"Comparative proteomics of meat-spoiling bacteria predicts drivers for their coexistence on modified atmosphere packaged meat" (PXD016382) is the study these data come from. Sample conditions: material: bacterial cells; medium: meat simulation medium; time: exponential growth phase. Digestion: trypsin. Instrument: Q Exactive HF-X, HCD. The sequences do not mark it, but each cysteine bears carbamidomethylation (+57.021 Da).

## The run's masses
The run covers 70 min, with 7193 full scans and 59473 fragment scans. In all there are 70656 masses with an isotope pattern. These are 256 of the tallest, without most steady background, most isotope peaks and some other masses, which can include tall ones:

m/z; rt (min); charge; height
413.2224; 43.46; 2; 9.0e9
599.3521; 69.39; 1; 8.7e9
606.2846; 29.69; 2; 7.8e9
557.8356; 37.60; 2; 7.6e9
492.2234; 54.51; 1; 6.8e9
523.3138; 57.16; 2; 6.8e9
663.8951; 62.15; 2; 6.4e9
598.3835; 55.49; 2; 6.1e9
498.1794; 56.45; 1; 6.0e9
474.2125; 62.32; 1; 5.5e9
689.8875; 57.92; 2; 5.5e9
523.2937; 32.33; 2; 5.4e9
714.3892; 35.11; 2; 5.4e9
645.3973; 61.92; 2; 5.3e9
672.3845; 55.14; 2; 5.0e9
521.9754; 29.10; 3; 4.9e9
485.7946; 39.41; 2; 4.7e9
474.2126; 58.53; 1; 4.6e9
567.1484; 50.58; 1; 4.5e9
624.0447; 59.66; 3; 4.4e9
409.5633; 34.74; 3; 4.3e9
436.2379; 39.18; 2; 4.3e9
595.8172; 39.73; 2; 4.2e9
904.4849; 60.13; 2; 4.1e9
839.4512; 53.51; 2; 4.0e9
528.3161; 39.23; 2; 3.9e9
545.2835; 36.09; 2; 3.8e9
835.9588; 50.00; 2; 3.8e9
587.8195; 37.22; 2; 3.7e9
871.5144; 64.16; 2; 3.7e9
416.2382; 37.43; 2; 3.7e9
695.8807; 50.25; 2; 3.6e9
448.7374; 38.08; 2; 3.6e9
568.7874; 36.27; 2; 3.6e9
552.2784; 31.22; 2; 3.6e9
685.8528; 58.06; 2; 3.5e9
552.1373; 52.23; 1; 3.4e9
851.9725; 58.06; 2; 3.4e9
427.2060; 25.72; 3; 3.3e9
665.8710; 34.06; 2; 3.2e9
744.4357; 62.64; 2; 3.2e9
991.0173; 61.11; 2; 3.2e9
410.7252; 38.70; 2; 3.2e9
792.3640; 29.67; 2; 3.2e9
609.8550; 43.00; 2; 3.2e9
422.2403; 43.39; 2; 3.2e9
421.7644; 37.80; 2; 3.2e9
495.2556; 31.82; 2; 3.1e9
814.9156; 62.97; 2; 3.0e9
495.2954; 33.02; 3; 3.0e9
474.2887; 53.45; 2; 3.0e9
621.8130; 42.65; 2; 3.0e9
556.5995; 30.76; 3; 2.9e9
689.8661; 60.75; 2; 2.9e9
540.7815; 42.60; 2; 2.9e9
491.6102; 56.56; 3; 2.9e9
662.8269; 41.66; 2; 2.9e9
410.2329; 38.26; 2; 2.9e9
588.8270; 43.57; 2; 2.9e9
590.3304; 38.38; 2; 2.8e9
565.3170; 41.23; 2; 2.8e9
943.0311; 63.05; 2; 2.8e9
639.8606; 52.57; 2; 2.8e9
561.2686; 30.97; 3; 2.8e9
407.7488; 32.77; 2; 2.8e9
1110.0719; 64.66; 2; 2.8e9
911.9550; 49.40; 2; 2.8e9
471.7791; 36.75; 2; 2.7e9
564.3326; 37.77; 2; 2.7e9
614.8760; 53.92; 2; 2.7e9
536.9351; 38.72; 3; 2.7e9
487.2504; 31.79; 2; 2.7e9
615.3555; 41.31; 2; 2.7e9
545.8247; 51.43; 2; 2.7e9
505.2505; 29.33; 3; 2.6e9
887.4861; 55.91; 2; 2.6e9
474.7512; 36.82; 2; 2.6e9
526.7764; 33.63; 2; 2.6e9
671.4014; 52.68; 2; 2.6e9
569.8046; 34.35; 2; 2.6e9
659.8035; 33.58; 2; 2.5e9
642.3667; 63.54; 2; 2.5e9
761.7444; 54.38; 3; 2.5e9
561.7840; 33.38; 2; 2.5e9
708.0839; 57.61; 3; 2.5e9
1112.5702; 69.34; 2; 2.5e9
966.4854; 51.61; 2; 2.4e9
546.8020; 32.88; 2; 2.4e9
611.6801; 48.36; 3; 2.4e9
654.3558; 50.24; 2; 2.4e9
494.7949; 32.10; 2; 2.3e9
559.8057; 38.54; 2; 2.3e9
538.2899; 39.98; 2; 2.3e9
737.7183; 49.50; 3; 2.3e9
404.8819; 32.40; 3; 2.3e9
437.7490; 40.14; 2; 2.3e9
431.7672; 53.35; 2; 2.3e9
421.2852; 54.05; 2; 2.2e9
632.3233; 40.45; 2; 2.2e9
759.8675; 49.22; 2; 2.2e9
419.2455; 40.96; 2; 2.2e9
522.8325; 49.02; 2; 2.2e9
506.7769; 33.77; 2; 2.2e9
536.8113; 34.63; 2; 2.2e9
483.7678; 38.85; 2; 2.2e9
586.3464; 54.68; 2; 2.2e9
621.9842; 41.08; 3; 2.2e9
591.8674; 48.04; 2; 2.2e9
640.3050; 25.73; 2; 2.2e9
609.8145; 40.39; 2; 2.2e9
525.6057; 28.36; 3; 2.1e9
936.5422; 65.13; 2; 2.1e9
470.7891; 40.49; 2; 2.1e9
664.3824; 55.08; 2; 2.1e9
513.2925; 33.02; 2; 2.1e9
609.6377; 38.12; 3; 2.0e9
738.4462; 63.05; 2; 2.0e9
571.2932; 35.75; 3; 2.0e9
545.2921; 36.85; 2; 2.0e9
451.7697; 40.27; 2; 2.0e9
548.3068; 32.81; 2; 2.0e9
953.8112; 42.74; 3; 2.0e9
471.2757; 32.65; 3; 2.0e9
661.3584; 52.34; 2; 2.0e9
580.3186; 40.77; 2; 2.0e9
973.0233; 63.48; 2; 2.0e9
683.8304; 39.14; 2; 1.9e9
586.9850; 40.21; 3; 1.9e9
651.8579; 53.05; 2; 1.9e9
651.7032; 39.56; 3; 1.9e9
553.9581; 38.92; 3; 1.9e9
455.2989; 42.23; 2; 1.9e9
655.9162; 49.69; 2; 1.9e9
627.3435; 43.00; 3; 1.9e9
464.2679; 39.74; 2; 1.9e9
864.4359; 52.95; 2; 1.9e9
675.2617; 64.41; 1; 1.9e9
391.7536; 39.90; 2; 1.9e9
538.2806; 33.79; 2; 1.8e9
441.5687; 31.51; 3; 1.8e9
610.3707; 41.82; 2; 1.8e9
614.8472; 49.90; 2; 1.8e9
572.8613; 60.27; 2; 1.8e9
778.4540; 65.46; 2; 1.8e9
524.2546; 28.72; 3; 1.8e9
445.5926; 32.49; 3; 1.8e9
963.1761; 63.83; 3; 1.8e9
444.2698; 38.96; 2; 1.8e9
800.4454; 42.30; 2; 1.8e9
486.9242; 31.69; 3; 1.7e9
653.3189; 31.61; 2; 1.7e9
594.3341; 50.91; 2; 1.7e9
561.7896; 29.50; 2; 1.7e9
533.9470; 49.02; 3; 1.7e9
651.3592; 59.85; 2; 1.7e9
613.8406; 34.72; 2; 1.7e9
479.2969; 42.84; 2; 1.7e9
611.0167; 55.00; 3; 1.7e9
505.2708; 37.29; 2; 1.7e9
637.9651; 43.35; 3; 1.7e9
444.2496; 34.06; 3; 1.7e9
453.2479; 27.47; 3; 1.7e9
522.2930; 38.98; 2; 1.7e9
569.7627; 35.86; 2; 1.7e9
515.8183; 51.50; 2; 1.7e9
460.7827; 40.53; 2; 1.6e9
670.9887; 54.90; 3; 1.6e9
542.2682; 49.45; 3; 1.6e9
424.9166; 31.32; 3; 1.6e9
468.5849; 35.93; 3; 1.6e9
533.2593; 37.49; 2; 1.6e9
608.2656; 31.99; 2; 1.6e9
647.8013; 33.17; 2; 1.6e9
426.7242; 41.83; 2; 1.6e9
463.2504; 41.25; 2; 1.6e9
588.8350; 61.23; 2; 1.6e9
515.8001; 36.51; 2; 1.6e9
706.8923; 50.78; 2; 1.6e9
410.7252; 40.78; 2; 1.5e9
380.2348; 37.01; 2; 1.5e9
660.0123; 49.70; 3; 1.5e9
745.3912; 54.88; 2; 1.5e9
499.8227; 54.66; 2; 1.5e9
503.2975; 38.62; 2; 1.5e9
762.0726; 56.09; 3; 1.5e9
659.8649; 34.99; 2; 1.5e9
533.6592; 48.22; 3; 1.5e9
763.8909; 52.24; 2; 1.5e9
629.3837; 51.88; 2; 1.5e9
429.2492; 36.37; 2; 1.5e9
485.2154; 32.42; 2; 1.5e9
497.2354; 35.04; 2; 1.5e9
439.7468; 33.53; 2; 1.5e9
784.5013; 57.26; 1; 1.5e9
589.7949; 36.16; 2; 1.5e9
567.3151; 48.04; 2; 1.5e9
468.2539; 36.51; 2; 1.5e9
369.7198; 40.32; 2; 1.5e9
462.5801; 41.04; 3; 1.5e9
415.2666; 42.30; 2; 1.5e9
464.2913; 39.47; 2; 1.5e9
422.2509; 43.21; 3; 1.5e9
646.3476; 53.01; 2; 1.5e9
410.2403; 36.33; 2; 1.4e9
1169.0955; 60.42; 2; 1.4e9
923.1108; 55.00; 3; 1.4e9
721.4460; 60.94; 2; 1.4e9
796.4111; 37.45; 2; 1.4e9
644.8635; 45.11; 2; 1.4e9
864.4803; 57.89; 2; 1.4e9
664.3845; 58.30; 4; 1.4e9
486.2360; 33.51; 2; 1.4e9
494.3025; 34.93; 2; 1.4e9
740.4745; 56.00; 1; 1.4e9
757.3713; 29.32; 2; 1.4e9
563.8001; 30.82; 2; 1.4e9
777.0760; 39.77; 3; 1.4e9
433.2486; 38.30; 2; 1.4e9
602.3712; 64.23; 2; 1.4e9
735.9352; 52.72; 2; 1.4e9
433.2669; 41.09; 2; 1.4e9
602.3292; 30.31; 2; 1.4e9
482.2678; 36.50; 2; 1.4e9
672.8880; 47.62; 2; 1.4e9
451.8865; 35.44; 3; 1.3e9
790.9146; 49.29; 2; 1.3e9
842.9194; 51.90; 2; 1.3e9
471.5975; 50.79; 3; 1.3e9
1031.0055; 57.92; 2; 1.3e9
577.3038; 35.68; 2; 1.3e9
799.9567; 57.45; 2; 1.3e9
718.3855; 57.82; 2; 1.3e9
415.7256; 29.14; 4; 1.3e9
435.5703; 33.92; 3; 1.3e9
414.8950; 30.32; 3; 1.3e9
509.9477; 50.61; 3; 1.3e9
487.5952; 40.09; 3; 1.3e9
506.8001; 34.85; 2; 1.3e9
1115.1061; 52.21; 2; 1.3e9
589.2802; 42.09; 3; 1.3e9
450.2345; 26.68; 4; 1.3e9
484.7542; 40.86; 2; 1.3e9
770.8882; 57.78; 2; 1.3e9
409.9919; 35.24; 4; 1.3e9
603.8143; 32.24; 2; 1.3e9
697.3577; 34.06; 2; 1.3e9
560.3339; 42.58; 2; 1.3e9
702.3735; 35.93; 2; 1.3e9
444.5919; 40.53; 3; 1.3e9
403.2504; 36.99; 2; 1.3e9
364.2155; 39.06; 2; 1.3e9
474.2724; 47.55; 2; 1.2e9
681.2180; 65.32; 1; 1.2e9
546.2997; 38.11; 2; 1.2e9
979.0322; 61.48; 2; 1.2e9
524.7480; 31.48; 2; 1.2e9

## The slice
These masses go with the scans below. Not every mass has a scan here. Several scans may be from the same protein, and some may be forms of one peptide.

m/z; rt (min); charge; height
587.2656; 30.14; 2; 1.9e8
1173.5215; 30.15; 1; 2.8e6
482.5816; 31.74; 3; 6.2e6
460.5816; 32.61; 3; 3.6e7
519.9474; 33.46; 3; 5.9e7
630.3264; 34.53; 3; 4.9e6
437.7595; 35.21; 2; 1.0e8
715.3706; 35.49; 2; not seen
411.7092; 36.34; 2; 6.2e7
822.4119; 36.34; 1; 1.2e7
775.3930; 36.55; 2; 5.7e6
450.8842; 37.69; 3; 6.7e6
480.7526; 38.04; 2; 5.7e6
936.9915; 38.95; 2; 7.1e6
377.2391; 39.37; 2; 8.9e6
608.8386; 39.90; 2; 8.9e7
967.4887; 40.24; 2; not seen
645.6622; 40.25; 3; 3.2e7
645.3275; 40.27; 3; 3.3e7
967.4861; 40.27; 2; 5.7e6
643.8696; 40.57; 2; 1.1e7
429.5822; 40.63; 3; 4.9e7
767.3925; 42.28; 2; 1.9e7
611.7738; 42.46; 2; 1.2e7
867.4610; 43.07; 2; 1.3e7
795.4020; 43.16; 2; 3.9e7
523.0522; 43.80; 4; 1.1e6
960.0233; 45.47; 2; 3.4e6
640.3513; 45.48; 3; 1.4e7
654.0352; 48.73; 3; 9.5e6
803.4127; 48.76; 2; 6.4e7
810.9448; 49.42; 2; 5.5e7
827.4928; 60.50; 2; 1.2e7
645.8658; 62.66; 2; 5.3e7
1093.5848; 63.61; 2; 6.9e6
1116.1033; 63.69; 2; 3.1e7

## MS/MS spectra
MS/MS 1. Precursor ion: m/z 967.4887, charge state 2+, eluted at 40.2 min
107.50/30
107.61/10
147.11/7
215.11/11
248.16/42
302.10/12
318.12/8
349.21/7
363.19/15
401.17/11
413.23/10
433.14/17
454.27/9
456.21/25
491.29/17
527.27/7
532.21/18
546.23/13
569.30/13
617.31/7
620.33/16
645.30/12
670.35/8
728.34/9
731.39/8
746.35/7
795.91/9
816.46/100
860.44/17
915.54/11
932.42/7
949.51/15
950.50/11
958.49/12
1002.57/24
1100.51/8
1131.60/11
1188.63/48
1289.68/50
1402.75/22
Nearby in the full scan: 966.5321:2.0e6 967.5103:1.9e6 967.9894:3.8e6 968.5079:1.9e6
Top hit: VDEGMLTGESVPVEKDTK [99%]
Peak assignments:
- y_7, 816.46
- y_12, 1289.68
- y_11, 1188.63
- y_2, 248.16
- y_9, 1002.57
- y_13, 1402.75
- b_5, 532.21
- internal DEGM, 433.14
- y_4, 491.29
- y_16++, 860.44
- y_5, 620.33
- y_3, 363.19
- internal PVEKD, 569.30
- internal DEG, 302.10
- p-H2O++, 958.49
- b_6, 645.30
- b_2, 215.11
- b_4, 401.17
- y_10, 1131.60
- y_15++, 795.91
- internal PVEK, 454.27
- b_7-H2O, 728.34
- internal EGM, 318.12
- b_11-H2O, 1100.51
- internal PVEKDT, 670.35
- y_1, 147.11
- b_7, 746.35
- b_9, 932.42

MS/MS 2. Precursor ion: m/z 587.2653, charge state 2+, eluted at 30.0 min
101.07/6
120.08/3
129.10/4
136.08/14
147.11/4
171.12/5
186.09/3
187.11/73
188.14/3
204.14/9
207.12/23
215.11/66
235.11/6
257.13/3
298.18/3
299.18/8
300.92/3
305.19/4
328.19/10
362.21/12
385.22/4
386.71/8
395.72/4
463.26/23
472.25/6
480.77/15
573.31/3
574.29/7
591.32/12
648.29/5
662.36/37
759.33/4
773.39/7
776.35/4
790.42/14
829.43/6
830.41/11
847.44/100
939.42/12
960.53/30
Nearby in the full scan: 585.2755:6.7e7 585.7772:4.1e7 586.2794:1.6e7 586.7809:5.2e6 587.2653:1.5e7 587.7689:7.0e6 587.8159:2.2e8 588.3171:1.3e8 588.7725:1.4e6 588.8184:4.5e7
Top hit: SFYQQDEEK [90%]
Peak assignments:
- a_2, 207.12
- imm Y, 136.08
- y_7, 939.42
- imm Q, 101.07
- b_2, 235.11
- y_5, 648.29
- y_1, 147.11
- y_6-NH3, 759.33
- y_1-H2O, 129.10
- y_6, 776.35
- imm F, 120.08
Likely also present: DVIGQAQTGTGK, 2+, precursor 587.81. Ions: y_2 204.14, b_2 215.11, y_3 305.19, b_3 328.19, y_4 362.21, b_4 385.22, y_5 463.26, y_6 591.32, y_7 662.36, y_8 790.42, y_9 847.44, y_10 960.53

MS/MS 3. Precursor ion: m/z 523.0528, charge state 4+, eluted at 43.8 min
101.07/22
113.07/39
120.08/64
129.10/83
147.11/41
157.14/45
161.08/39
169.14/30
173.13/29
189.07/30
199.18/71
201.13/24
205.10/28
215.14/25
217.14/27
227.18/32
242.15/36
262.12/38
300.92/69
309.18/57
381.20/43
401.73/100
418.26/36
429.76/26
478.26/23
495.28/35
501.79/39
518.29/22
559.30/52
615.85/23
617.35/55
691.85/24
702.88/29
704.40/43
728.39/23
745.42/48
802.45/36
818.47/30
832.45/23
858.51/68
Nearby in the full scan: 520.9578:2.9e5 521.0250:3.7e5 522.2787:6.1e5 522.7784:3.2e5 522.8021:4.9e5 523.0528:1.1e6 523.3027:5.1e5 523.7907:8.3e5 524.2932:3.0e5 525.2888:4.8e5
Top hit: ILKDLTSSIDGLQNSEVKK isolated at M+1 [90%]
Peak assignments:
- y_1-H2O, 129.10
- a_2, 199.18
- b_8, 858.51
- y_10++, 559.30
- y_6, 704.40
- y_1, 147.11
- y_9++, 501.79
- b_2, 227.18
- b_3-H2O++, 169.14
- y_13++, 702.88
- b_8++, 429.76
- y_11++, 615.85
- y_7, 832.45
- imm Q, 101.07

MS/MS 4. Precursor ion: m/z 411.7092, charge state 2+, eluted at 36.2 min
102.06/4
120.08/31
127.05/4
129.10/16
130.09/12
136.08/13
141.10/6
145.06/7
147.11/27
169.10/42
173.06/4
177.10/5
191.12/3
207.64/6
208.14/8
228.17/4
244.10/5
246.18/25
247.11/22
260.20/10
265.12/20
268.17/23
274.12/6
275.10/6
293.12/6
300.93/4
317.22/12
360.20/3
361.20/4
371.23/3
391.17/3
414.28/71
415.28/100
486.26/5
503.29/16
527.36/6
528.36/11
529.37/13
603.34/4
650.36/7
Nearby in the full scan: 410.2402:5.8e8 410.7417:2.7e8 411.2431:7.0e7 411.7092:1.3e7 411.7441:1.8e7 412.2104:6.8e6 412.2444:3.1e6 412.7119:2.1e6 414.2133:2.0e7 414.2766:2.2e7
Top hit: DGFNELK [98%]
Peak assignments:
- imm F, 120.08
- y_1, 147.11
- y_4, 503.29
- y_1-H2O, 129.10
- y_1-NH3, 130.09
- y_2, 260.20
- y_5, 650.36
- a_2, 145.06
- y_4-NH3, 486.26
- imm E, 102.06
- b_2, 173.06
- internal FNE, 391.17
- y_3-H2O, 371.23

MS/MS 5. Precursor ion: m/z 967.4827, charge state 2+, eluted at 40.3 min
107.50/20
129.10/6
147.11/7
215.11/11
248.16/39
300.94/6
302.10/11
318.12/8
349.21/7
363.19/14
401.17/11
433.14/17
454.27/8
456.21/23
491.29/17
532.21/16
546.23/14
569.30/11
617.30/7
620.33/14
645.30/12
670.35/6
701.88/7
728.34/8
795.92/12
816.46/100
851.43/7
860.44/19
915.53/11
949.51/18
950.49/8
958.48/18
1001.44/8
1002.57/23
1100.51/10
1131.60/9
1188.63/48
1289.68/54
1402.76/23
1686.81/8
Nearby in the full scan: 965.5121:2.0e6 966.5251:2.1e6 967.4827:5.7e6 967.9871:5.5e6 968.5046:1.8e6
Same precursor as scan 1 and at about the same time. The peaks in common include scan 1's y_7, y_9, y_10, y_11, y_12, y_13, y_15++ and y_16++.
Top hit: VDEGMLTGESVPVEKDTK [90%]
Peak assignments:
- y_7, 816.46
- y_12, 1289.68
- y_11, 1188.63
- y_2, 248.16
- y_9, 1002.57
- y_13, 1402.76
- y_16++, 860.44
- p-H2O++, 958.48
- y_4, 491.29
- internal DEGM, 433.14
- b_5, 532.21
- y_3, 363.19
- y_5, 620.33
- b_6, 645.30
- y_15++, 795.92
- internal PVEKD, 569.30
- b_2, 215.11
- y_8, 915.53
- internal DEG, 302.10
- b_4, 401.17
- b_11-H2O, 1100.51
- y_10, 1131.60
- b_10-H2O, 1001.44
- b_7-H2O, 728.34
- b_16, 1686.81
- internal PVEK, 454.27
- internal EGM, 318.12
- y_16-H2O++, 851.43
- a_6, 617.30
- y_13++, 701.88
- y_1, 147.11
- y_1-H2O, 129.10

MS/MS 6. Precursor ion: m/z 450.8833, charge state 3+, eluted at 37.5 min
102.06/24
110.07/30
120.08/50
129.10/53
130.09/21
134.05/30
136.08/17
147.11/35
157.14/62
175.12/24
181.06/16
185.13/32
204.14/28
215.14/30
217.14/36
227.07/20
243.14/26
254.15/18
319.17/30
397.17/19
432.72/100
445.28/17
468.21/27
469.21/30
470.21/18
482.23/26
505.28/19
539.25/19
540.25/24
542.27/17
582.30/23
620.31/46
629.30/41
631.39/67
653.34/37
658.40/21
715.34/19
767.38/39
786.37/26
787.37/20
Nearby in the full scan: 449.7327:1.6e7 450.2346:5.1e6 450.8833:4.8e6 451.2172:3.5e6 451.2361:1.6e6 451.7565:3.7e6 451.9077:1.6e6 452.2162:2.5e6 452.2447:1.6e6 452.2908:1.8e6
Top hit: EDELPFDSDRK [99%]
Peak assignments:
- y_7++, 432.72
- y_1-H2O, 129.10
- imm F, 120.08
- y_5, 620.31
- y_6, 767.38
- y_1, 147.11
- a_1, 102.06
- y_1-NH3, 130.09
- b_2-H2O, 227.07
- y_4, 505.28

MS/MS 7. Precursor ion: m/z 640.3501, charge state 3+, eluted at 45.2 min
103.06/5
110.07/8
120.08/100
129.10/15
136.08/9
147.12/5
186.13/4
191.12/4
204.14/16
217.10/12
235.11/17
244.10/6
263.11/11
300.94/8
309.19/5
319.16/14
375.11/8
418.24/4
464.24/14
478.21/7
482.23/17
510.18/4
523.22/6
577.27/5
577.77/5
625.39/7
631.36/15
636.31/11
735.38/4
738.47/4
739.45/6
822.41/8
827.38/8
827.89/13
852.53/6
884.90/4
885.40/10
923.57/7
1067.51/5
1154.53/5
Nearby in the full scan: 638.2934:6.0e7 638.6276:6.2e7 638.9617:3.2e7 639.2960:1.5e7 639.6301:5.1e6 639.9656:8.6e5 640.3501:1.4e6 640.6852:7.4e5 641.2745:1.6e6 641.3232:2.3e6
Top hit: KLPAVETLGSTSVICTDK [90%]
Peak assignments:
- y_1-H2O, 129.10
- y_5, 636.31
- y_7, 822.41
- b_8, 852.53
- b_7, 739.45
- y_4, 523.22
- y_1, 147.12
- y_10, 1067.51
- y_6, 735.38

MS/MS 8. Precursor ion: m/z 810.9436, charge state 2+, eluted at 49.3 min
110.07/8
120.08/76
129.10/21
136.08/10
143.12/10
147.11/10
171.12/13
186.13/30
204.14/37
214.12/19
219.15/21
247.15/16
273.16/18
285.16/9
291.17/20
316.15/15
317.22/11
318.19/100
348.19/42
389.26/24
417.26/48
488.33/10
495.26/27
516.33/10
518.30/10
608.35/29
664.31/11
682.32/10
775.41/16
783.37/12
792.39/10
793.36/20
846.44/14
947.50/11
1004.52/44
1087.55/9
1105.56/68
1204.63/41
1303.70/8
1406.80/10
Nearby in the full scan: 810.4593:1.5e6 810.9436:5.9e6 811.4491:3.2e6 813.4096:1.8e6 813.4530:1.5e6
Top hit: GLFVVTGTANNTEIGK [99%]
Peak assignments:
- b_3, 318.19
- imm F, 120.08
- y_11, 1105.56
- b_4, 417.26
- y_10, 1004.52
- y_12, 1204.63
- y_2, 204.14
- y_2-H2O, 186.13
- a_4, 389.26
- y_1-H2O, 129.10
- internal FV-CO, 219.15
- internal FV, 247.15
- y_7, 775.41
- y_8, 846.44
- b_2, 171.12
- y_9, 947.50
- y_3, 317.22
- a_2, 143.12
- a_5, 488.33
- b_5, 516.33
- y_1, 147.11
- y_11-H2O, 1087.55
- y_13, 1303.70

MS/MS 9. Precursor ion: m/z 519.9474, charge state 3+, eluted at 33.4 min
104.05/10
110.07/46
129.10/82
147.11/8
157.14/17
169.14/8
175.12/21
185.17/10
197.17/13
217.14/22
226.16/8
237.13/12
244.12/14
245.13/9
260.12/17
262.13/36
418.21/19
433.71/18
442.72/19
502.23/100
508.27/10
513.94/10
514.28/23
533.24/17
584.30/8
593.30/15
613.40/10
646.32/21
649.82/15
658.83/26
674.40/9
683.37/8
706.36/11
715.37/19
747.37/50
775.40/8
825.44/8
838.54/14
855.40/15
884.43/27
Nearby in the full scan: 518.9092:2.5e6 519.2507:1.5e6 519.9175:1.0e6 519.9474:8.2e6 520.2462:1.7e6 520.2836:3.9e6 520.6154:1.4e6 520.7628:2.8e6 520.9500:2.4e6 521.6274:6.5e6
Top hit: KLMSTIHTIDNER [99%]
Peak assignments:
- y_6, 747.37
- imm H, 110.07
- y_7, 884.43
- y_11++, 658.83
- p-NH3+++, 514.28
- internal LM-CO, 217.14
- y_1, 175.12
- y_5, 646.32
- y_3, 418.21
- y_12++, 715.37
- y_7++, 442.72
- y_7-H2O++, 433.71
- y_4, 533.24
- y_11-H2O++, 649.82
- y_10++, 593.30
- y_12-H2O++, 706.36
- imm M, 104.05
- p-H2O+++, 513.94
- internal LM, 245.13
- b_6, 674.40
- y_10-H2O++, 584.30

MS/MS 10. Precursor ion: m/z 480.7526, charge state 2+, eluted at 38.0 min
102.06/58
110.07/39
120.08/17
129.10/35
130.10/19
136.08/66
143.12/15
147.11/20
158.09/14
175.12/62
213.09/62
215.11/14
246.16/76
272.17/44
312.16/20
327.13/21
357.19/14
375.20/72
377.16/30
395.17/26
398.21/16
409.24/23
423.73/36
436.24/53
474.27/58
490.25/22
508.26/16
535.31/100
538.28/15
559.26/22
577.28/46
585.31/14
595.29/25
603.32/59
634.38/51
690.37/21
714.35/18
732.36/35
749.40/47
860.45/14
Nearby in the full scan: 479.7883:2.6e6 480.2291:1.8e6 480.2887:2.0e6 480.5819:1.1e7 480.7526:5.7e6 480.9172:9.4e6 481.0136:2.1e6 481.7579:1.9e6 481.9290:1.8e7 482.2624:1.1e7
Top hit: GGPDVVFNR [90%]
Peak assignments:
- y_4, 535.31
- y_6++, 375.20
- y_1, 175.12
- y_3, 436.24
- y_5, 634.38
- y_6, 749.40
- y_7++, 423.73
- b_4, 327.13
- internal PDV, 312.16
- imm F, 120.08
- y_1-NH3, 158.09
Likely also present: EQHLSIEEVEAR, 3+, precursor 480.58. Ions: y_2 246.16, b_3 395.17, y_4 474.27, b_4 508.26, b_5 595.29, y_5 603.32, y_6 732.36

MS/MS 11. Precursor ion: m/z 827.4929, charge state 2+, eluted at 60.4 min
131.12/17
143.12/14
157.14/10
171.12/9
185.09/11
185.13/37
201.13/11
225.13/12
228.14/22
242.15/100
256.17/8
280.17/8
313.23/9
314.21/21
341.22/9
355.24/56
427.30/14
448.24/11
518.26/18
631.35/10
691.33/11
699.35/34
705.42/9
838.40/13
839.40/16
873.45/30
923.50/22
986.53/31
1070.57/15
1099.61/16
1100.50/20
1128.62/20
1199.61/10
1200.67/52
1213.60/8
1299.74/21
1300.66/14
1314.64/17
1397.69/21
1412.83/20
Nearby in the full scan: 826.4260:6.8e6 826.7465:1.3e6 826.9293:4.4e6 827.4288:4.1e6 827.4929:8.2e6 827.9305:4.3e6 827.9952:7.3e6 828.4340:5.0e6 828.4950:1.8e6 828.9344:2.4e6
Top hit: LQLVTLINQLNQEK [99%]
Peak assignments:
- b_2, 242.15
- b_3, 355.24
- y_10, 1200.67
- y_7, 873.45
- internal IN, 228.14
- y_11, 1299.74
- internal LVT, 314.21
- y_12, 1412.83
- y_4, 518.26
- internal LVTL, 427.30
- b_2-NH3, 225.13
- internal VT, 201.13
- y_5, 631.35
- internal QLV, 341.22
Likely also present: IAAPSLNFFQDSWR, 2+, precursor 826.43. Ions: b_2 185.13, b_3 256.17, y_3 448.24, y_5 691.33, y_6 838.40

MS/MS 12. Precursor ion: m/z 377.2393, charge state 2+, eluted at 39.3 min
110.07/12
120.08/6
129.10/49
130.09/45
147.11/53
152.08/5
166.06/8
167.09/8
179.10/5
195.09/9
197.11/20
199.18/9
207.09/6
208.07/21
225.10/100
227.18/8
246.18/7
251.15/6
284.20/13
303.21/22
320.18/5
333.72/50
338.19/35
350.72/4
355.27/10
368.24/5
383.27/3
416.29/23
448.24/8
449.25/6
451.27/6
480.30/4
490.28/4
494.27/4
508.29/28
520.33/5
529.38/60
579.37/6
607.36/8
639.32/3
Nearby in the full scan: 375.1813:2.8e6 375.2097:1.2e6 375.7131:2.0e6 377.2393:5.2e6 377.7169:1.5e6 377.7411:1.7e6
Top hit: THAAIIK [40%]
Peak assignments:
- y_1, 147.11
- y_1-NH3, 130.09
- imm H, 110.07
- b_6, 607.36
- p-H2O++, 368.24
- b_5, 494.27

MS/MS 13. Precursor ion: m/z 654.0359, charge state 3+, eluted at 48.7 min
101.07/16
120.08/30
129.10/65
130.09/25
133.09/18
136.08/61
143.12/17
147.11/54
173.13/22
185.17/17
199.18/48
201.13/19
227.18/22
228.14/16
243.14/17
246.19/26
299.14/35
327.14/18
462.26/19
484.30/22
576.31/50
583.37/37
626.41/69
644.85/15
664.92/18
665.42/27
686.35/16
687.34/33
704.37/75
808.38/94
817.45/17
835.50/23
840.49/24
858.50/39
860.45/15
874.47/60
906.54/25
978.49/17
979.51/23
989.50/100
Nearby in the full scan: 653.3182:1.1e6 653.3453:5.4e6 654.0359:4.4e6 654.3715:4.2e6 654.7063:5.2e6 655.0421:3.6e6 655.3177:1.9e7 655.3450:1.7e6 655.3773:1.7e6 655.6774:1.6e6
Top hit: ILKDLTSSIDGLQNSEVK [99%]
Peak assignments:
- y_9, 989.50
- y_6, 704.37
- y_1-H2O, 129.10
- y_8, 874.47
- y_1, 147.11
- y_5, 576.31
- a_2, 199.18
- b_8, 858.50
- y_6-NH3, 687.34
- y_2, 246.19
- y_1-NH3, 130.09
- b_8-H2O, 840.49
- b_2, 227.18
- internal SI-CO, 173.13
- y_4, 462.26
- internal SI, 201.13
- y_7, 817.45
- y_6-H2O, 686.35
- imm Q, 101.07

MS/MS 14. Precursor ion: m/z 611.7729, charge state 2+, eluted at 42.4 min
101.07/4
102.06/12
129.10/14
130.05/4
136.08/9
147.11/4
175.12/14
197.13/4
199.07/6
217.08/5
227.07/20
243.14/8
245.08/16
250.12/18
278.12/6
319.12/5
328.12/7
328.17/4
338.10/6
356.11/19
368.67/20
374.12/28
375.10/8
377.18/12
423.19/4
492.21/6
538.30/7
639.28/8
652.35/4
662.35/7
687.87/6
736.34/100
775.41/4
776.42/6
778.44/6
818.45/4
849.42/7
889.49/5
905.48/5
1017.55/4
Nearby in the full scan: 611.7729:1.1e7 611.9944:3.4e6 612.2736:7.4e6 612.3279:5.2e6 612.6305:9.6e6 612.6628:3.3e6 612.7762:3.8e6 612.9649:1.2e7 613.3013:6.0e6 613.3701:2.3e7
Against scan 6, the neutral mass is about 128.10 Da lighter. Moved by the same mass, divided by the ion's charge: scan 6's y_4 to 377.18 (y_3 here), y_5 to 492.21 (y_4 here), y_6 to 639.28 (y_5 here), y_7++ to 368.67 (y_6++ here).
Top hit: EDELPFDSDR [99%]
Peak assignments:
- y_6, 736.34
- b_3, 374.12
- b_2-H2O, 227.07
- y_6++, 368.67
- b_3-H2O, 356.11
- b_2, 245.08
- y_1, 175.12
- a_1, 102.06
- y_3, 377.18
- internal EL, 243.14
- y_5, 639.28
- y_7, 849.42
- y_4, 492.21
- a_2, 217.08

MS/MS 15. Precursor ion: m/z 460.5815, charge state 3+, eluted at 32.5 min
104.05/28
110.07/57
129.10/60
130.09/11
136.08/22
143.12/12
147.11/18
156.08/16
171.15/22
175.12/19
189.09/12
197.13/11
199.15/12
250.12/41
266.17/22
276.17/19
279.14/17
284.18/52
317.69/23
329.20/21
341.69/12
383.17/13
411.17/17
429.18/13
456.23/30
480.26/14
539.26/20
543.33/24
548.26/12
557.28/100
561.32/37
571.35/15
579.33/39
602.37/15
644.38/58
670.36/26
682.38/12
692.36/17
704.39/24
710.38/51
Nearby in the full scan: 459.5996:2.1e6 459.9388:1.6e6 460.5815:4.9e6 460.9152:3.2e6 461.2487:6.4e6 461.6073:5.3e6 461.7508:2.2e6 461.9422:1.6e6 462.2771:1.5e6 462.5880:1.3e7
Top hit: AGIHTVMITGDHK [99%]
Peak assignments:
- y_5, 557.28
- y_1-H2O, 129.10
- imm H, 110.07
- y_2, 284.18
- b_7, 710.38
- b_6, 579.33
- b_6-H2O, 561.32
- y_4, 456.23
- imm M, 104.05
- y_6, 670.36
- y_2-H2O, 266.17
- y_5-H2O, 539.26
- y_1, 147.11
- b_7-H2O, 692.36
- y_5++, 279.14
- internal TGDH, 411.17
- b_5, 480.26
- a_7, 682.38
- y_1-NH3, 130.09

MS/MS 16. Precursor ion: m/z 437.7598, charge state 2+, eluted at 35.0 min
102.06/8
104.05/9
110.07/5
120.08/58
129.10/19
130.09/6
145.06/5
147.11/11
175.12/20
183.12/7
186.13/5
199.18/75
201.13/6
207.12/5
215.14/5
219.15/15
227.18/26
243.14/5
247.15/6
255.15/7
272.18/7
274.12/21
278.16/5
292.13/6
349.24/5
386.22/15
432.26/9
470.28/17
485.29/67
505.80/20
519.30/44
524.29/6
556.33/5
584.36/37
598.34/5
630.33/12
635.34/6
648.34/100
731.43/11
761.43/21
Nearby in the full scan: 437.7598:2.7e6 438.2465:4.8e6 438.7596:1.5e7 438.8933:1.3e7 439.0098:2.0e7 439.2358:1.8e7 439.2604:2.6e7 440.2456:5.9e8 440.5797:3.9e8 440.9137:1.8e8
Top hit: LLESGSLR [99%]
Peak assignments:
- y_6, 648.34
- a_2, 199.18
- y_5, 519.30
- b_2, 227.18
- y_7, 761.43
- y_1, 175.12
- y_6-H2O, 630.33
- y_4, 432.26
- imm E, 102.06
- internal SL-H2O, 183.12
- internal SL, 201.13
- internal SG, 145.06
- internal LE-CO, 215.14
- internal LE, 243.14

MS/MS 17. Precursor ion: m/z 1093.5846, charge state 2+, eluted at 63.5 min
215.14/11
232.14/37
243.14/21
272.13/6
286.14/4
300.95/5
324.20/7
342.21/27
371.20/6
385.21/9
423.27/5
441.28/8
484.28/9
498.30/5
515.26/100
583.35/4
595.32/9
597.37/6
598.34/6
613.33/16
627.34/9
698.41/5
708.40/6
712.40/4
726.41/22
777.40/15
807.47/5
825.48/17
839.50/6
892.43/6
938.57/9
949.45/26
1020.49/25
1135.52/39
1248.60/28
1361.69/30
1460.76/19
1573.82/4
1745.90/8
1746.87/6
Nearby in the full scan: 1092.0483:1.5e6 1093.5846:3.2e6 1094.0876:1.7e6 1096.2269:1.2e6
Top hit: EIVVGDIVLLDAGDYVPADGR [99%]
Peak assignments:
- y_5, 515.26
- y_11, 1135.52
- y_2, 232.14
- y_13, 1361.69
- y_12, 1248.60
- b_3, 342.21
- y_9, 949.45
- y_10, 1020.49
- b_7, 726.41
- b_2, 243.14
- y_14, 1460.76
- b_8, 825.48
- b_6, 613.33
- y_7, 777.40
- a_2, 215.14
- b_9, 938.57
- internal VGDI, 385.21
- b_6-H2O, 595.32
- y_17, 1745.90
- b_4, 441.28
- b_3-H2O, 324.20
- b_7-H2O, 708.40
- internal VVGD, 371.20
- y_8, 892.43
- internal VGD, 272.13
- b_8-H2O, 807.47
- a_7, 698.41
- b_4-H2O, 423.27
- internal GDI, 286.14

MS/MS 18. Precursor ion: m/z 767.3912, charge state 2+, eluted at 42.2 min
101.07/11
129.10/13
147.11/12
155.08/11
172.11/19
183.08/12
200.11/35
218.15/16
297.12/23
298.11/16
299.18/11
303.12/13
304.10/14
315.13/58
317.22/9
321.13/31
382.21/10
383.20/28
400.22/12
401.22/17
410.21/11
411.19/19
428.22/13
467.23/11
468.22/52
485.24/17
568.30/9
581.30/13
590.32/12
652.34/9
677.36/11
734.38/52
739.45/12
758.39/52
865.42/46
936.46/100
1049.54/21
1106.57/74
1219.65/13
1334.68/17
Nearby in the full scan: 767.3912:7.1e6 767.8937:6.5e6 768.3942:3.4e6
Top hit: QADIGIAMGSGTDVAK [99%]
Peak assignments:
- y_10, 936.46
- y_12, 1106.57
- b_3, 315.13
- y_8, 734.38
- b_5-NH3, 468.22
- p-H2O++, 758.39
- y_9, 865.42
- b_2, 200.11
- b_3-H2O, 297.12
- y_11, 1049.54
- a_2, 172.11
- b_4-NH3, 411.19
- b_5, 485.24
- y_14, 1334.68
- y_2, 218.15
- b_3-NH3, 298.11
- y_13, 1219.65
- b_6-NH3, 581.30
- y_1-H2O, 129.10
- b_4, 428.22
- b_2-NH3, 183.08
- a_4, 400.22
- y_1, 147.11
- y_6, 590.32
- a_1, 101.07
- b_4-H2O, 410.21
- y_7, 677.36
- b_5-H2O, 467.23
- y_3, 317.22
- b_7-NH3, 652.34

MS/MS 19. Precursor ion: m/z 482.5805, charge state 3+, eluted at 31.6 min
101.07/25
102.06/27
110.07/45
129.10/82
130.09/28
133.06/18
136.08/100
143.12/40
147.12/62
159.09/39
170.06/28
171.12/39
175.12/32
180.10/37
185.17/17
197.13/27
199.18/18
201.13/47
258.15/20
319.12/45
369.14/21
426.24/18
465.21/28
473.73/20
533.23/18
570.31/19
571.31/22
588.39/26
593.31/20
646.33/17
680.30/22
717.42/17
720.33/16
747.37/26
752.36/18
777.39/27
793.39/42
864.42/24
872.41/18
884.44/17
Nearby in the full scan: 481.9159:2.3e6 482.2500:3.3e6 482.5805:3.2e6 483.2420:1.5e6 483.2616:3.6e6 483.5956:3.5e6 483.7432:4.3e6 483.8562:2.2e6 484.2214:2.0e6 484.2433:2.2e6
Relative to scan 9, the neutral mass is about 112.10 Da lighter. The peaks in common include that scan's y_1, y_4, y_5, y_6, y_7 and y_10++.
Top hit: LM(+15.99)STIHTIDNER [90%]
Peak assignments:
- imm H, 110.07
- y_1, 175.12
- b_2-CH4SO, 197.13
- imm E, 102.06
- y_6, 747.37
- y_10++, 593.31
- y_4, 533.23
- y_5, 646.33
- y_7, 884.44

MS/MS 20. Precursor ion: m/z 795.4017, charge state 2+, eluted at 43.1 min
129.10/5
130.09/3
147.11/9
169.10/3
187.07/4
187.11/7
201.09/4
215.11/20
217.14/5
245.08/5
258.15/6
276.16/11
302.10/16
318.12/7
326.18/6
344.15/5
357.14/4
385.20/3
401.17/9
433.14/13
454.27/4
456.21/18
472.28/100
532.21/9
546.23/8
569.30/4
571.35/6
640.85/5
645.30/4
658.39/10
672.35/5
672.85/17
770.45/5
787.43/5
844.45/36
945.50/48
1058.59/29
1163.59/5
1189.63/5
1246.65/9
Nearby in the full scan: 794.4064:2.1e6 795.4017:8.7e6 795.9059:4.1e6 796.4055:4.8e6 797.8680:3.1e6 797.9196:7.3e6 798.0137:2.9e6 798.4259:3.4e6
Relative to scan 5, the neutral mass is about 344.16 Da lighter. The peaks in common include that scan's b_2, b_4, b_5, b_6 and y_1. Moved by the same mass: scan 5's y_7 to 472.28 (y_4 here), y_10 to 787.43 (y_7 here), y_11 to 844.45 (y_8 here), y_12 to 945.50 (y_9 here), y_13 to 1058.59 (y_10 here).
Top hit: VDEGMLTGESVPVEK [99%]
Peak assignments:
- y_4, 472.28
- y_9, 945.50
- y_8, 844.45
- y_10, 1058.59
- b_2, 215.11
- internal DEG, 302.10
- internal DEGM, 433.14
- y_2, 276.16
- y_6, 658.39
- y_1, 147.11
- b_5, 532.21
- b_4, 401.17
- y_12, 1246.65
- internal EGM, 318.12
- a_2, 187.11
- internal PVE, 326.18
- y_2-H2O, 258.15
- y_5, 571.35
- y_7, 787.43
- b_3, 344.15
- y_11, 1189.63
- y_1-H2O, 129.10
- internal DE, 245.08
- internal EG, 187.07
- b_6, 645.30
- y_4-H2O, 454.27
- y_1-NH3, 130.09

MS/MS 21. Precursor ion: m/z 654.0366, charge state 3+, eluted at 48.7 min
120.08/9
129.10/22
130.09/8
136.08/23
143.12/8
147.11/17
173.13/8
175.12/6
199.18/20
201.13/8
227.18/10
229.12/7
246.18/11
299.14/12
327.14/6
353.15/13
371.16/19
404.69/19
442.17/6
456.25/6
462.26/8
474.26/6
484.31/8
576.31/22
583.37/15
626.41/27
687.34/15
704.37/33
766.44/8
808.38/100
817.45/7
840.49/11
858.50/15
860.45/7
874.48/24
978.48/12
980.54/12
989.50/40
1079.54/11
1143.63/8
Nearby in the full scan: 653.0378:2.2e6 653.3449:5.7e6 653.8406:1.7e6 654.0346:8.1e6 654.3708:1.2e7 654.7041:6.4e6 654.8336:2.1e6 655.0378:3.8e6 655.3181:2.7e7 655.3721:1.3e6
Same precursor as scan 13 and at about the same time. The peaks in common include that scan's y_1, y_2, y_4, y_5, y_6, y_7, y_8 and y_9.
Top hit: ILKDLTSSIDGLQNSEVK [99%]
Peak assignments:
- y_9, 989.50
- y_6, 704.37
- y_8, 874.48
- y_1-H2O, 129.10
- y_5, 576.31
- a_2, 199.18
- y_1, 147.11
- b_8, 858.50
- y_6-NH3, 687.34
- y_2, 246.18
- b_8-H2O, 840.49
- b_2, 227.18
- y_4, 462.26
- y_1-NH3, 130.09
- b_11, 1143.63
- y_7, 817.45

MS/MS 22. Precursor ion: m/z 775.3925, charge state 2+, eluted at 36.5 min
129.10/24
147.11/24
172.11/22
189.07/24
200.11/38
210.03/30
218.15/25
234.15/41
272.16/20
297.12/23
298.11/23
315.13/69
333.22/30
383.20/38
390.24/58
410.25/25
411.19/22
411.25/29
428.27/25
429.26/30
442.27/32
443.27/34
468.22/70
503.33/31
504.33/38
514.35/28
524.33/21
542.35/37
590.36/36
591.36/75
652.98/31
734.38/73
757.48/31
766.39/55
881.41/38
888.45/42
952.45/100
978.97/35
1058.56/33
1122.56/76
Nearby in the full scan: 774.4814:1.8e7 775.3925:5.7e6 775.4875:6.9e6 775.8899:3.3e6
Against scan 18, the neutral mass is about 16.00 Da heavier. Recurring here: scan 18's b_2, b_3, y_1, y_2 and y_8. Moved by the same mass: scan 18's y_9 to 881.41, y_10 to 952.45, y_12 to 1122.56.
Top hit: QADIGIAM(+15.99)GSGTDVAK [99%]
Peak assignments:
- y_10, 952.45
- y_12, 1122.56
- y_8, 734.38
- b_5-NH3, 468.22
- b_3, 315.13
- p-H2O++, 766.39
- y_10-CH4SO, 888.45
- y_9, 881.41
- b_2, 200.11
- y_12-CH4SO, 1058.56
- y_2, 218.15
- y_1, 147.11
- y_1-H2O, 129.10
- b_3-H2O, 297.12
- b_3-NH3, 298.11
- b_4-NH3, 411.19
- a_2, 172.11

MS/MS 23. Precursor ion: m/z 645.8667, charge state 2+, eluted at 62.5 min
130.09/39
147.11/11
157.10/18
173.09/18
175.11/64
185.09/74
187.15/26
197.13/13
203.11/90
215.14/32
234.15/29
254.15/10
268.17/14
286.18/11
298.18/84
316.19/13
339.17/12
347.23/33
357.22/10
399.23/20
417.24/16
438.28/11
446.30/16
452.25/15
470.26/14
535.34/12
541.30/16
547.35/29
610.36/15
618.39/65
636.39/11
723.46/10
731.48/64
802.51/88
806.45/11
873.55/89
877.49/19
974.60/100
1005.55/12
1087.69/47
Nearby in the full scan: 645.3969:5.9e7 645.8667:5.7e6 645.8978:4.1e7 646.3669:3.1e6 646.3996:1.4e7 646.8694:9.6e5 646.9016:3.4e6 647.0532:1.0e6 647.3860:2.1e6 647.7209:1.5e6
Top hit: TAIQAFEELLR [90%]
Peak assignments:
- y_7, 877.49
- b_2, 173.09
- b_3-H2O, 268.17
- y_8, 1005.55
- b_3, 286.18
- y_6, 806.45
Likely also present: TTLTAAIATVLSK, 2+, precursor 645.40. Ions: y_1 147.11, b_2 203.11, y_2 234.15, b_3 316.19, y_3 347.23, b_4 417.24, y_4 446.30, y_5 547.35, y_6 618.39, y_7 731.48, y_8 802.51, y_9 873.55, y_10 974.60, y_11 1087.69

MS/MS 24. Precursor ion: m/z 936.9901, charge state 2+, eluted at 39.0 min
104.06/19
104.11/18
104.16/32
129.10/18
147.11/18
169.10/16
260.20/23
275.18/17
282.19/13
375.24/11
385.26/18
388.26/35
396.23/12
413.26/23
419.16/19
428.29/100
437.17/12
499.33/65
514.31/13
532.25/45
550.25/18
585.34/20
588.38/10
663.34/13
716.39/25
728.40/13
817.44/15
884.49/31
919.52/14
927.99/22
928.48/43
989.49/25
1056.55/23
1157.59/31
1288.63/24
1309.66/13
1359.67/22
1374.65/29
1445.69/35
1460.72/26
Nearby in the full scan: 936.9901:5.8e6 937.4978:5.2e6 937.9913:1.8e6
Top hit: KGNITAMTGDGVNDAPALK [99%]
Peak assignments:
- y_4, 428.29
- y_5, 499.33
- p-NH3++, 928.48
- b_15, 1445.69
- y_9, 884.49
- y_12, 1157.59
- b_14, 1374.65
- y_15, 1460.72
- b_10, 989.49
- b_7, 716.39
- y_13, 1288.63
- y_2, 260.20
- b_4, 413.26
- y_11, 1056.55
- p-H2O++, 927.99
- y_14, 1359.67
- b_6, 585.34
- y_1, 147.11
- y_1-H2O, 129.10
- a_4, 385.26
- b_2-NH3, 169.10
- b_8, 817.44
- b_5, 514.31
- internal PAL, 282.19
- y_7, 728.40
- b_4-NH3, 396.23

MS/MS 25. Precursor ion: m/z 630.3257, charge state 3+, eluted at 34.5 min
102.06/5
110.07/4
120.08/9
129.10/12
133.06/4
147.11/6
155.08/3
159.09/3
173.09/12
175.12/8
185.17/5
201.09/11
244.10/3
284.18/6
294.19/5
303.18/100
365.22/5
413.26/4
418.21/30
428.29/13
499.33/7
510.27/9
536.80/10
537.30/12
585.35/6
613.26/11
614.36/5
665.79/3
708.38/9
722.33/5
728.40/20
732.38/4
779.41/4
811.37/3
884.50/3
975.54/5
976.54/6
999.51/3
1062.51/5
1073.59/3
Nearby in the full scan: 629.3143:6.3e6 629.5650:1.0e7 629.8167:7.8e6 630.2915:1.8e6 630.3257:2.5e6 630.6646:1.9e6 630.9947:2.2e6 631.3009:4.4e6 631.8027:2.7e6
Relative to scan 24, this peptide measures about 15.99 Da heavier. Shared peaks include scan 24's b_4, b_6, y_1, y_4, y_5, y_7 and y_9. Shifted by that mass: that scan's b_7 to 732.38.
Top hit: KGNITAM(+15.99)TGDGVNDAPALK [99%]
Peak assignments:
- y_7, 728.40
- y_4, 428.29
- y_1-H2O, 129.10
- y_5, 499.33
- y_1, 147.11
- b_6, 585.35
- b_11, 1062.51
- y_6, 614.36
- b_4, 413.26
- b_7, 732.38
- y_9, 884.50

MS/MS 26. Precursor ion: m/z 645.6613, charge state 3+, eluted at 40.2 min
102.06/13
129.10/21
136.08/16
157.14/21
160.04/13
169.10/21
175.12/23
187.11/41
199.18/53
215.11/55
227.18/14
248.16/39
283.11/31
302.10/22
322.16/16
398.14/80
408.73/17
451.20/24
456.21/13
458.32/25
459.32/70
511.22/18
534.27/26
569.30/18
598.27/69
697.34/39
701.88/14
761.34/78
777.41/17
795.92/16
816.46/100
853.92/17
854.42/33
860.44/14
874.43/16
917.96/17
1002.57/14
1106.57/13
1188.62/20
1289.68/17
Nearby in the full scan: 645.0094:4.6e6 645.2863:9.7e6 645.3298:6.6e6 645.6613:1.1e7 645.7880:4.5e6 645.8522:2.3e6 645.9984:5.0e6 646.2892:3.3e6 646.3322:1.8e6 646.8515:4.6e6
Top hit: VDEGMLTGESVPVEKDTK isolated at M+1 [90%]
Peak assignments:
- y_7, 816.46
- b_2, 215.11
- a_2, 187.11
- y_2, 248.16
- internal DEG, 302.10
- y_1-H2O, 129.10
- y_11, 1188.62
- internal PVEKD, 569.30
- y_12, 1289.68
- y_17++, 917.96
- y_7++, 408.73
- y_15++, 795.92
- y_16++, 860.44
- y_13++, 701.88
- imm E, 102.06

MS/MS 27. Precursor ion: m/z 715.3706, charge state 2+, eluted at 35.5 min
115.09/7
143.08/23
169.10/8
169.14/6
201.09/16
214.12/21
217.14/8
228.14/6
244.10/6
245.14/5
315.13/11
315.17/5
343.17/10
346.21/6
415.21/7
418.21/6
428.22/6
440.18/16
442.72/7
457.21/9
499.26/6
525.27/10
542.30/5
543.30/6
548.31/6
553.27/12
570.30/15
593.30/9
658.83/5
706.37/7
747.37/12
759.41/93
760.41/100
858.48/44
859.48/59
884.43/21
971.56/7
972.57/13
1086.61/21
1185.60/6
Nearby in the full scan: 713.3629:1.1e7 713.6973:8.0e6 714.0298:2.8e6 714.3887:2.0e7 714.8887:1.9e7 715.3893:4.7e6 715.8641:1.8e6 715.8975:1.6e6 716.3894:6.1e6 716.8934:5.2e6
Relative to scan 19, the neutral mass is about 15.99 Da lighter. The peaks in common include that scan's y_6, y_7 and y_10++.
Top hit: LMSTIHTIDNER [99%]
Peak assignments:
- y_7, 884.43
- y_6, 747.37
- y_10++, 593.30
- a_2, 217.14
- y_7++, 442.72
- b_4-H2O, 415.21
- p-H2O++, 706.37
- y_10, 1185.60
- y_3, 418.21
- b_2, 245.14
- y_11++, 658.83
Likely also present: AAAENIVPNTTGAAK, 2+, precursor 714.39. Ions: b_2 143.08, b_3 214.12, b_4 343.17, y_4 346.21, b_5 457.21, y_6 548.31, b_6 570.30, y_8 759.41, y_9 858.48, y_10 971.56

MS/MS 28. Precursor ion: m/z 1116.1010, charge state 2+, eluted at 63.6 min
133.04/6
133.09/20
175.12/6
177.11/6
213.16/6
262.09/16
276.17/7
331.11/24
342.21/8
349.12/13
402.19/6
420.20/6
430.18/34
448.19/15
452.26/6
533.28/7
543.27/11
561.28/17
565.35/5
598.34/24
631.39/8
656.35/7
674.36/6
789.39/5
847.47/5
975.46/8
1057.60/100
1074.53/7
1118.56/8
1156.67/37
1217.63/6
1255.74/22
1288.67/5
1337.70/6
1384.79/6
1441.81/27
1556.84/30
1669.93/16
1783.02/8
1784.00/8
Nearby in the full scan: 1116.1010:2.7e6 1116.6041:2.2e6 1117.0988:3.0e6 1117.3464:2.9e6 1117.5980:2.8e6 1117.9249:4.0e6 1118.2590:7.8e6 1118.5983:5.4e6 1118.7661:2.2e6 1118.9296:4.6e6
Top hit: CTSVLLDGEVVPLTDELLTR isolated at M+1 [99%]
Peak assignments:
- y_9, 1057.60
- y_10, 1156.67
- b_4-H2O, 430.18
- y_14, 1556.84
- y_13, 1441.81
- b_3-H2O, 331.11
- y_11, 1255.74
- b_5, 561.28
- y_15, 1669.93
- b_2, 262.09
- b_4, 448.19
- b_3, 349.12
- b_5-H2O, 543.27
- y_16, 1783.02
- y_5, 631.39
- internal LLD, 342.21
- b_9, 975.46
- a_5, 533.28
- y_2, 276.17
- b_6-H2O, 656.35
- b_10, 1074.53
- y_1, 175.12
- a_4, 420.20
- internal VL, 213.16
- y_12, 1384.79
- a_1, 133.04
- b_6, 674.36
- b_7, 789.39
- y_7, 847.47

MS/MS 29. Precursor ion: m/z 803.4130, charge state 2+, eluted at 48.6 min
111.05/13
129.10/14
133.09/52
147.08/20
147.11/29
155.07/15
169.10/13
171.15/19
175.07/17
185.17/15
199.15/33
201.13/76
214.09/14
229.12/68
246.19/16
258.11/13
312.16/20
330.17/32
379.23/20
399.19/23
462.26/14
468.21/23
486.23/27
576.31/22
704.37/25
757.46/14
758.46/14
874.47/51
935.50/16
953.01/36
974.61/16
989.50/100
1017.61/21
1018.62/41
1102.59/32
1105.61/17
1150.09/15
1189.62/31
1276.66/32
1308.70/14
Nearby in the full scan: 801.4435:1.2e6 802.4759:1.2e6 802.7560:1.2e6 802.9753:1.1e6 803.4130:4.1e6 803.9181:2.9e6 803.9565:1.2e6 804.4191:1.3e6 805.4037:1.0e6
Relative to scan 13, this peptide measures about 354.27 Da lighter. Recurring here: scan 13's y_1, y_2, y_4, y_5, y_6, y_8 and y_9.
Top hit: DLTSSIDGLQNSEVK [99%]
Peak assignments:
- y_9, 989.50
- a_2, 201.13
- b_2, 229.12
- y_8, 874.47
- b_3, 330.17
- y_12, 1276.66
- y_10, 1102.59
- y_11, 1189.62
- y_1, 147.11
- b_5-H2O, 486.23
- y_6, 704.37
- b_4-H2O, 399.19
- y_5, 576.31
- internal SS-CO, 147.08
- b_3-H2O, 312.16
- internal SS, 175.07
- y_2, 246.19
- y_1-H2O, 129.10
- y_4, 462.26

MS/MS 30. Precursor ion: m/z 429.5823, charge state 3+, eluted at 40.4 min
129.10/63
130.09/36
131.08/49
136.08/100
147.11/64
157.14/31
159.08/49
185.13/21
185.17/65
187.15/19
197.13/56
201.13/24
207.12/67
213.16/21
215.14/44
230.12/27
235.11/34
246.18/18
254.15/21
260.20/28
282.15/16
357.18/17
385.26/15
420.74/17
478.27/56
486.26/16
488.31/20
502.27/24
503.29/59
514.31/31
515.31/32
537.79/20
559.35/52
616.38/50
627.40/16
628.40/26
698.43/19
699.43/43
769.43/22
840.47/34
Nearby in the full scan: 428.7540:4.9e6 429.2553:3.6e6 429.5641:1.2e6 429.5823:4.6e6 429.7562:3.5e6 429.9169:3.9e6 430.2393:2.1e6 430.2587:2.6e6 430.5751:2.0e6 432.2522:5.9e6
Top hit: VLAYAYKPFSK [99%]
Peak assignments:
- imm Y, 136.08
- a_2, 185.17
- y_1, 147.11
- y_1-H2O, 129.10
- y_4, 478.27
- y_1-NH3, 130.09
- y_7, 840.47
- y_8++, 502.27
- y_6, 769.43
- b_2, 213.16
- y_9++, 537.79
- y_7++, 420.74
Likely also present: SAALELPR, 2+, precursor 428.75. Ions: b_2 159.08, b_3 230.12, y_3 385.26, y_5 627.40, y_6 698.43

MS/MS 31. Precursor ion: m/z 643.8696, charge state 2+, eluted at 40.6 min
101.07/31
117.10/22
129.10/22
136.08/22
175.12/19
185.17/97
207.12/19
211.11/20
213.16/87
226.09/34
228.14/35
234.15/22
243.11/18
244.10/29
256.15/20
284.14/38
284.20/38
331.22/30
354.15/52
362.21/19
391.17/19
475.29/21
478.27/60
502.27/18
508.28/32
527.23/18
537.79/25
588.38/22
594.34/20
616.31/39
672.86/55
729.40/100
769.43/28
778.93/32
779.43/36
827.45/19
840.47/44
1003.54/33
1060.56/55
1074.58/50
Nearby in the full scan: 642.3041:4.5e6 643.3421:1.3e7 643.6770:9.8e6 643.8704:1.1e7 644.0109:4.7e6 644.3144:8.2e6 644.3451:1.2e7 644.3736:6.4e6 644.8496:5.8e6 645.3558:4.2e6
Same neutral mass as scan 30, in a different charge state and at about the same time. The peaks in common include scan 30's b_2, y_4, y_6, y_7, y_8++ and y_9++.
Top hit: VLAYAYKPFSK [99%]
Peak assignments:
- a_2, 185.17
- b_2, 213.16
- y_4, 478.27
- y_9, 1074.58
- y_7, 840.47
- b_3, 284.20
- y_8, 1003.54
- y_6, 769.43
- y_9++, 537.79
- imm Y, 136.08
- y_1-H2O, 129.10
- y_2, 234.15
- y_10++, 594.34
- y_8++, 502.27
Likely also present: VQDEDILIQSK, 2+, precursor 644.35. Ions: b_2 228.14, y_3 362.21, y_4 475.29, y_5 588.38, y_9 1060.56

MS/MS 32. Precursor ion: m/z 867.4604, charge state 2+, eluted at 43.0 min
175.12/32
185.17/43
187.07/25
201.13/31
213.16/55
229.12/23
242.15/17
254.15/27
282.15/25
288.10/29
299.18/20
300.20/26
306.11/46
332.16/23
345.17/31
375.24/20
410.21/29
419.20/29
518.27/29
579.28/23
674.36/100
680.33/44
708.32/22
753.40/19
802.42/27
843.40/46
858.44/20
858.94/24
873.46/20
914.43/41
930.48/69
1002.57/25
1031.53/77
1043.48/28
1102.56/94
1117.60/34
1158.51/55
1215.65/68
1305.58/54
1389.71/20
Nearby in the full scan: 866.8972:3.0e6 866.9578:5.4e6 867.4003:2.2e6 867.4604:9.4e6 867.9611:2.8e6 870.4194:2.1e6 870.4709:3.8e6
Relative to scan 29, the neutral mass is about 128.09 Da heavier. Shared peaks include scan 29's b_2. Moved by the same mass: that scan's y_8 to 1002.57 (y_9 here), y_9 to 1117.60 (y_10 here).
Top hit: DLTSSIDGLQNSEVKK [60%]
Peak assignments:
- y_10, 1117.60
- a_2, 201.13
- y_9, 1002.57
- p-NH3++, 858.94
- b_2, 229.12
- p-H2O++, 858.44
- y_14++, 753.40

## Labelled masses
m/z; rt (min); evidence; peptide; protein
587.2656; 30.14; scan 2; SFYQQDEEK; Cation-translocating P-type ATPase (A0A2R8A326)
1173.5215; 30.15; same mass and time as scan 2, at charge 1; SFYQQDEEK; Cation-translocating P-type ATPase (A0A2R8A326)
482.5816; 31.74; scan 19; LM(+15.99)STIHTIDNER; Cation-translocating P-type ATPase (A0A2R8A326)
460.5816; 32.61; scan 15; AGIHTVMITGDHK; Cation-translocating P-type ATPase (A0A2R8A326)
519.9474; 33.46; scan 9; KLMSTIHTIDNER; Cation-translocating P-type ATPase (A0A2R8A326)
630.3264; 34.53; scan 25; KGNITAM(+15.99)TGDGVNDAPALK; Cation-translocating P-type ATPase (A0A2R8A326)
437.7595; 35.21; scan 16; LLESGSLR; Cation-translocating P-type ATPase (A0A2R8A326)
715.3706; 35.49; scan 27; LMSTIHTIDNER; Cation-translocating P-type ATPase (A0A2R8A326)
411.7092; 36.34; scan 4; DGFNELK; Cation-translocating P-type ATPase (A0A2R8A326)
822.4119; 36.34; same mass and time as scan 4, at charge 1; DGFNELK; Cation-translocating P-type ATPase (A0A2R8A326)
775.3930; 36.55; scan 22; QADIGIAM(+15.99)GSGTDVAK; Cation-translocating P-type ATPase (A0A2R8A326)
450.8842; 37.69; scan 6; EDELPFDSDRK; Cation-translocating P-type ATPase (A0A2R8A326)
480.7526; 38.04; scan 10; GGPDVVFNR; Cation-translocating P-type ATPase (A0A2R8A326)
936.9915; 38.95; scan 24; KGNITAMTGDGVNDAPALK; Cation-translocating P-type ATPase (A0A2R8A326)
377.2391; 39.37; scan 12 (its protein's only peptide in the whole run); THAAIIK (only a guess); Uncharacterized protein (A0A2X0R7K5), if the peptide is right (rests on one peptide)
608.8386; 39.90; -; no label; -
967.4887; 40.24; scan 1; VDEGMLTGESVPVEKDTK; Cation-translocating P-type ATPase (A0A2R8A326)
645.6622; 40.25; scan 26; VDEGMLTGESVPVEKDTK isolated at M+1; Cation-translocating P-type ATPase (A0A2R8A326)
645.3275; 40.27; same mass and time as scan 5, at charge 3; VDEGMLTGESVPVEKDTK; Cation-translocating P-type ATPase (A0A2R8A326)
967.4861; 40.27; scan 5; VDEGMLTGESVPVEKDTK; Cation-translocating P-type ATPase (A0A2R8A326)
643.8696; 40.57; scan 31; VLAYAYKPFSK; Cation-translocating P-type ATPase (A0A2R8A326)
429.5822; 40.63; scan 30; VLAYAYKPFSK; Cation-translocating P-type ATPase (A0A2R8A326)
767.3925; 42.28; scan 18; QADIGIAMGSGTDVAK; Cation-translocating P-type ATPase (A0A2R8A326)
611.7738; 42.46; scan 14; EDELPFDSDR; Cation-translocating P-type ATPase (A0A2R8A326)
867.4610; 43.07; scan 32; DLTSSIDGLQNSEVKK (uncertain); Cation-translocating P-type ATPase (A0A2R8A326), if the peptide is right
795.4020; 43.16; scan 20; VDEGMLTGESVPVEK; Cation-translocating P-type ATPase (A0A2R8A326)
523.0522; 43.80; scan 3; ILKDLTSSIDGLQNSEVKK isolated at M+1; Cation-translocating P-type ATPase (A0A2R8A326)
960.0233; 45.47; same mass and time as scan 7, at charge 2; KLPAVETLGSTSVICTDK; Cation-translocating P-type ATPase (A0A2R8A326)
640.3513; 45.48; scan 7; KLPAVETLGSTSVICTDK; Cation-translocating P-type ATPase (A0A2R8A326)
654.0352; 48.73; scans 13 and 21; ILKDLTSSIDGLQNSEVK; Cation-translocating P-type ATPase (A0A2R8A326)
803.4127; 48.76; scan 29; DLTSSIDGLQNSEVK; Cation-translocating P-type ATPase (A0A2R8A326)
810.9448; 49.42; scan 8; GLFVVTGTANNTEIGK; Cation-translocating P-type ATPase (A0A2R8A326)
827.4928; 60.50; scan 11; LQLVTLINQLNQEK; Uncharacterized protein (A0A2R8A172)
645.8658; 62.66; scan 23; TAIQAFEELLR; Uncharacterized protein (A0A2R8A172)
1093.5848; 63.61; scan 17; EIVVGDIVLLDAGDYVPADGR; Cation-translocating P-type ATPase (A0A2R8A326)
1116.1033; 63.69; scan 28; CTSVLLDGEVVPLTDELLTR isolated at M+1; Cation-translocating P-type ATPase (A0A2R8A326)

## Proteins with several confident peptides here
- Scans 1, 2, 3, 4, 5, 6, 7, 8, 9, 10, 13, 14, 15, 16, 17, 18, 19, 20, 21, 22, 24, 25, 26, 27, 28, 29, 30 and 31: 21 peptides of Cation-translocating P-type ATPase (MX635_01155, A0A2R8A326). These scans cover residues 2-29, 34-40, 130-176, 202-217, 317-334, 420-442, 448-476, 491-501, 539-551 and 612-646 of its 877 residues. Scan 32 may belong here too.
- Scans 11 and 23: 2 peptides of Uncharacterized protein (CKN69_10700, A0A2R8A172). These scans cover residues 2-12 and 74-87 of its 139 residues.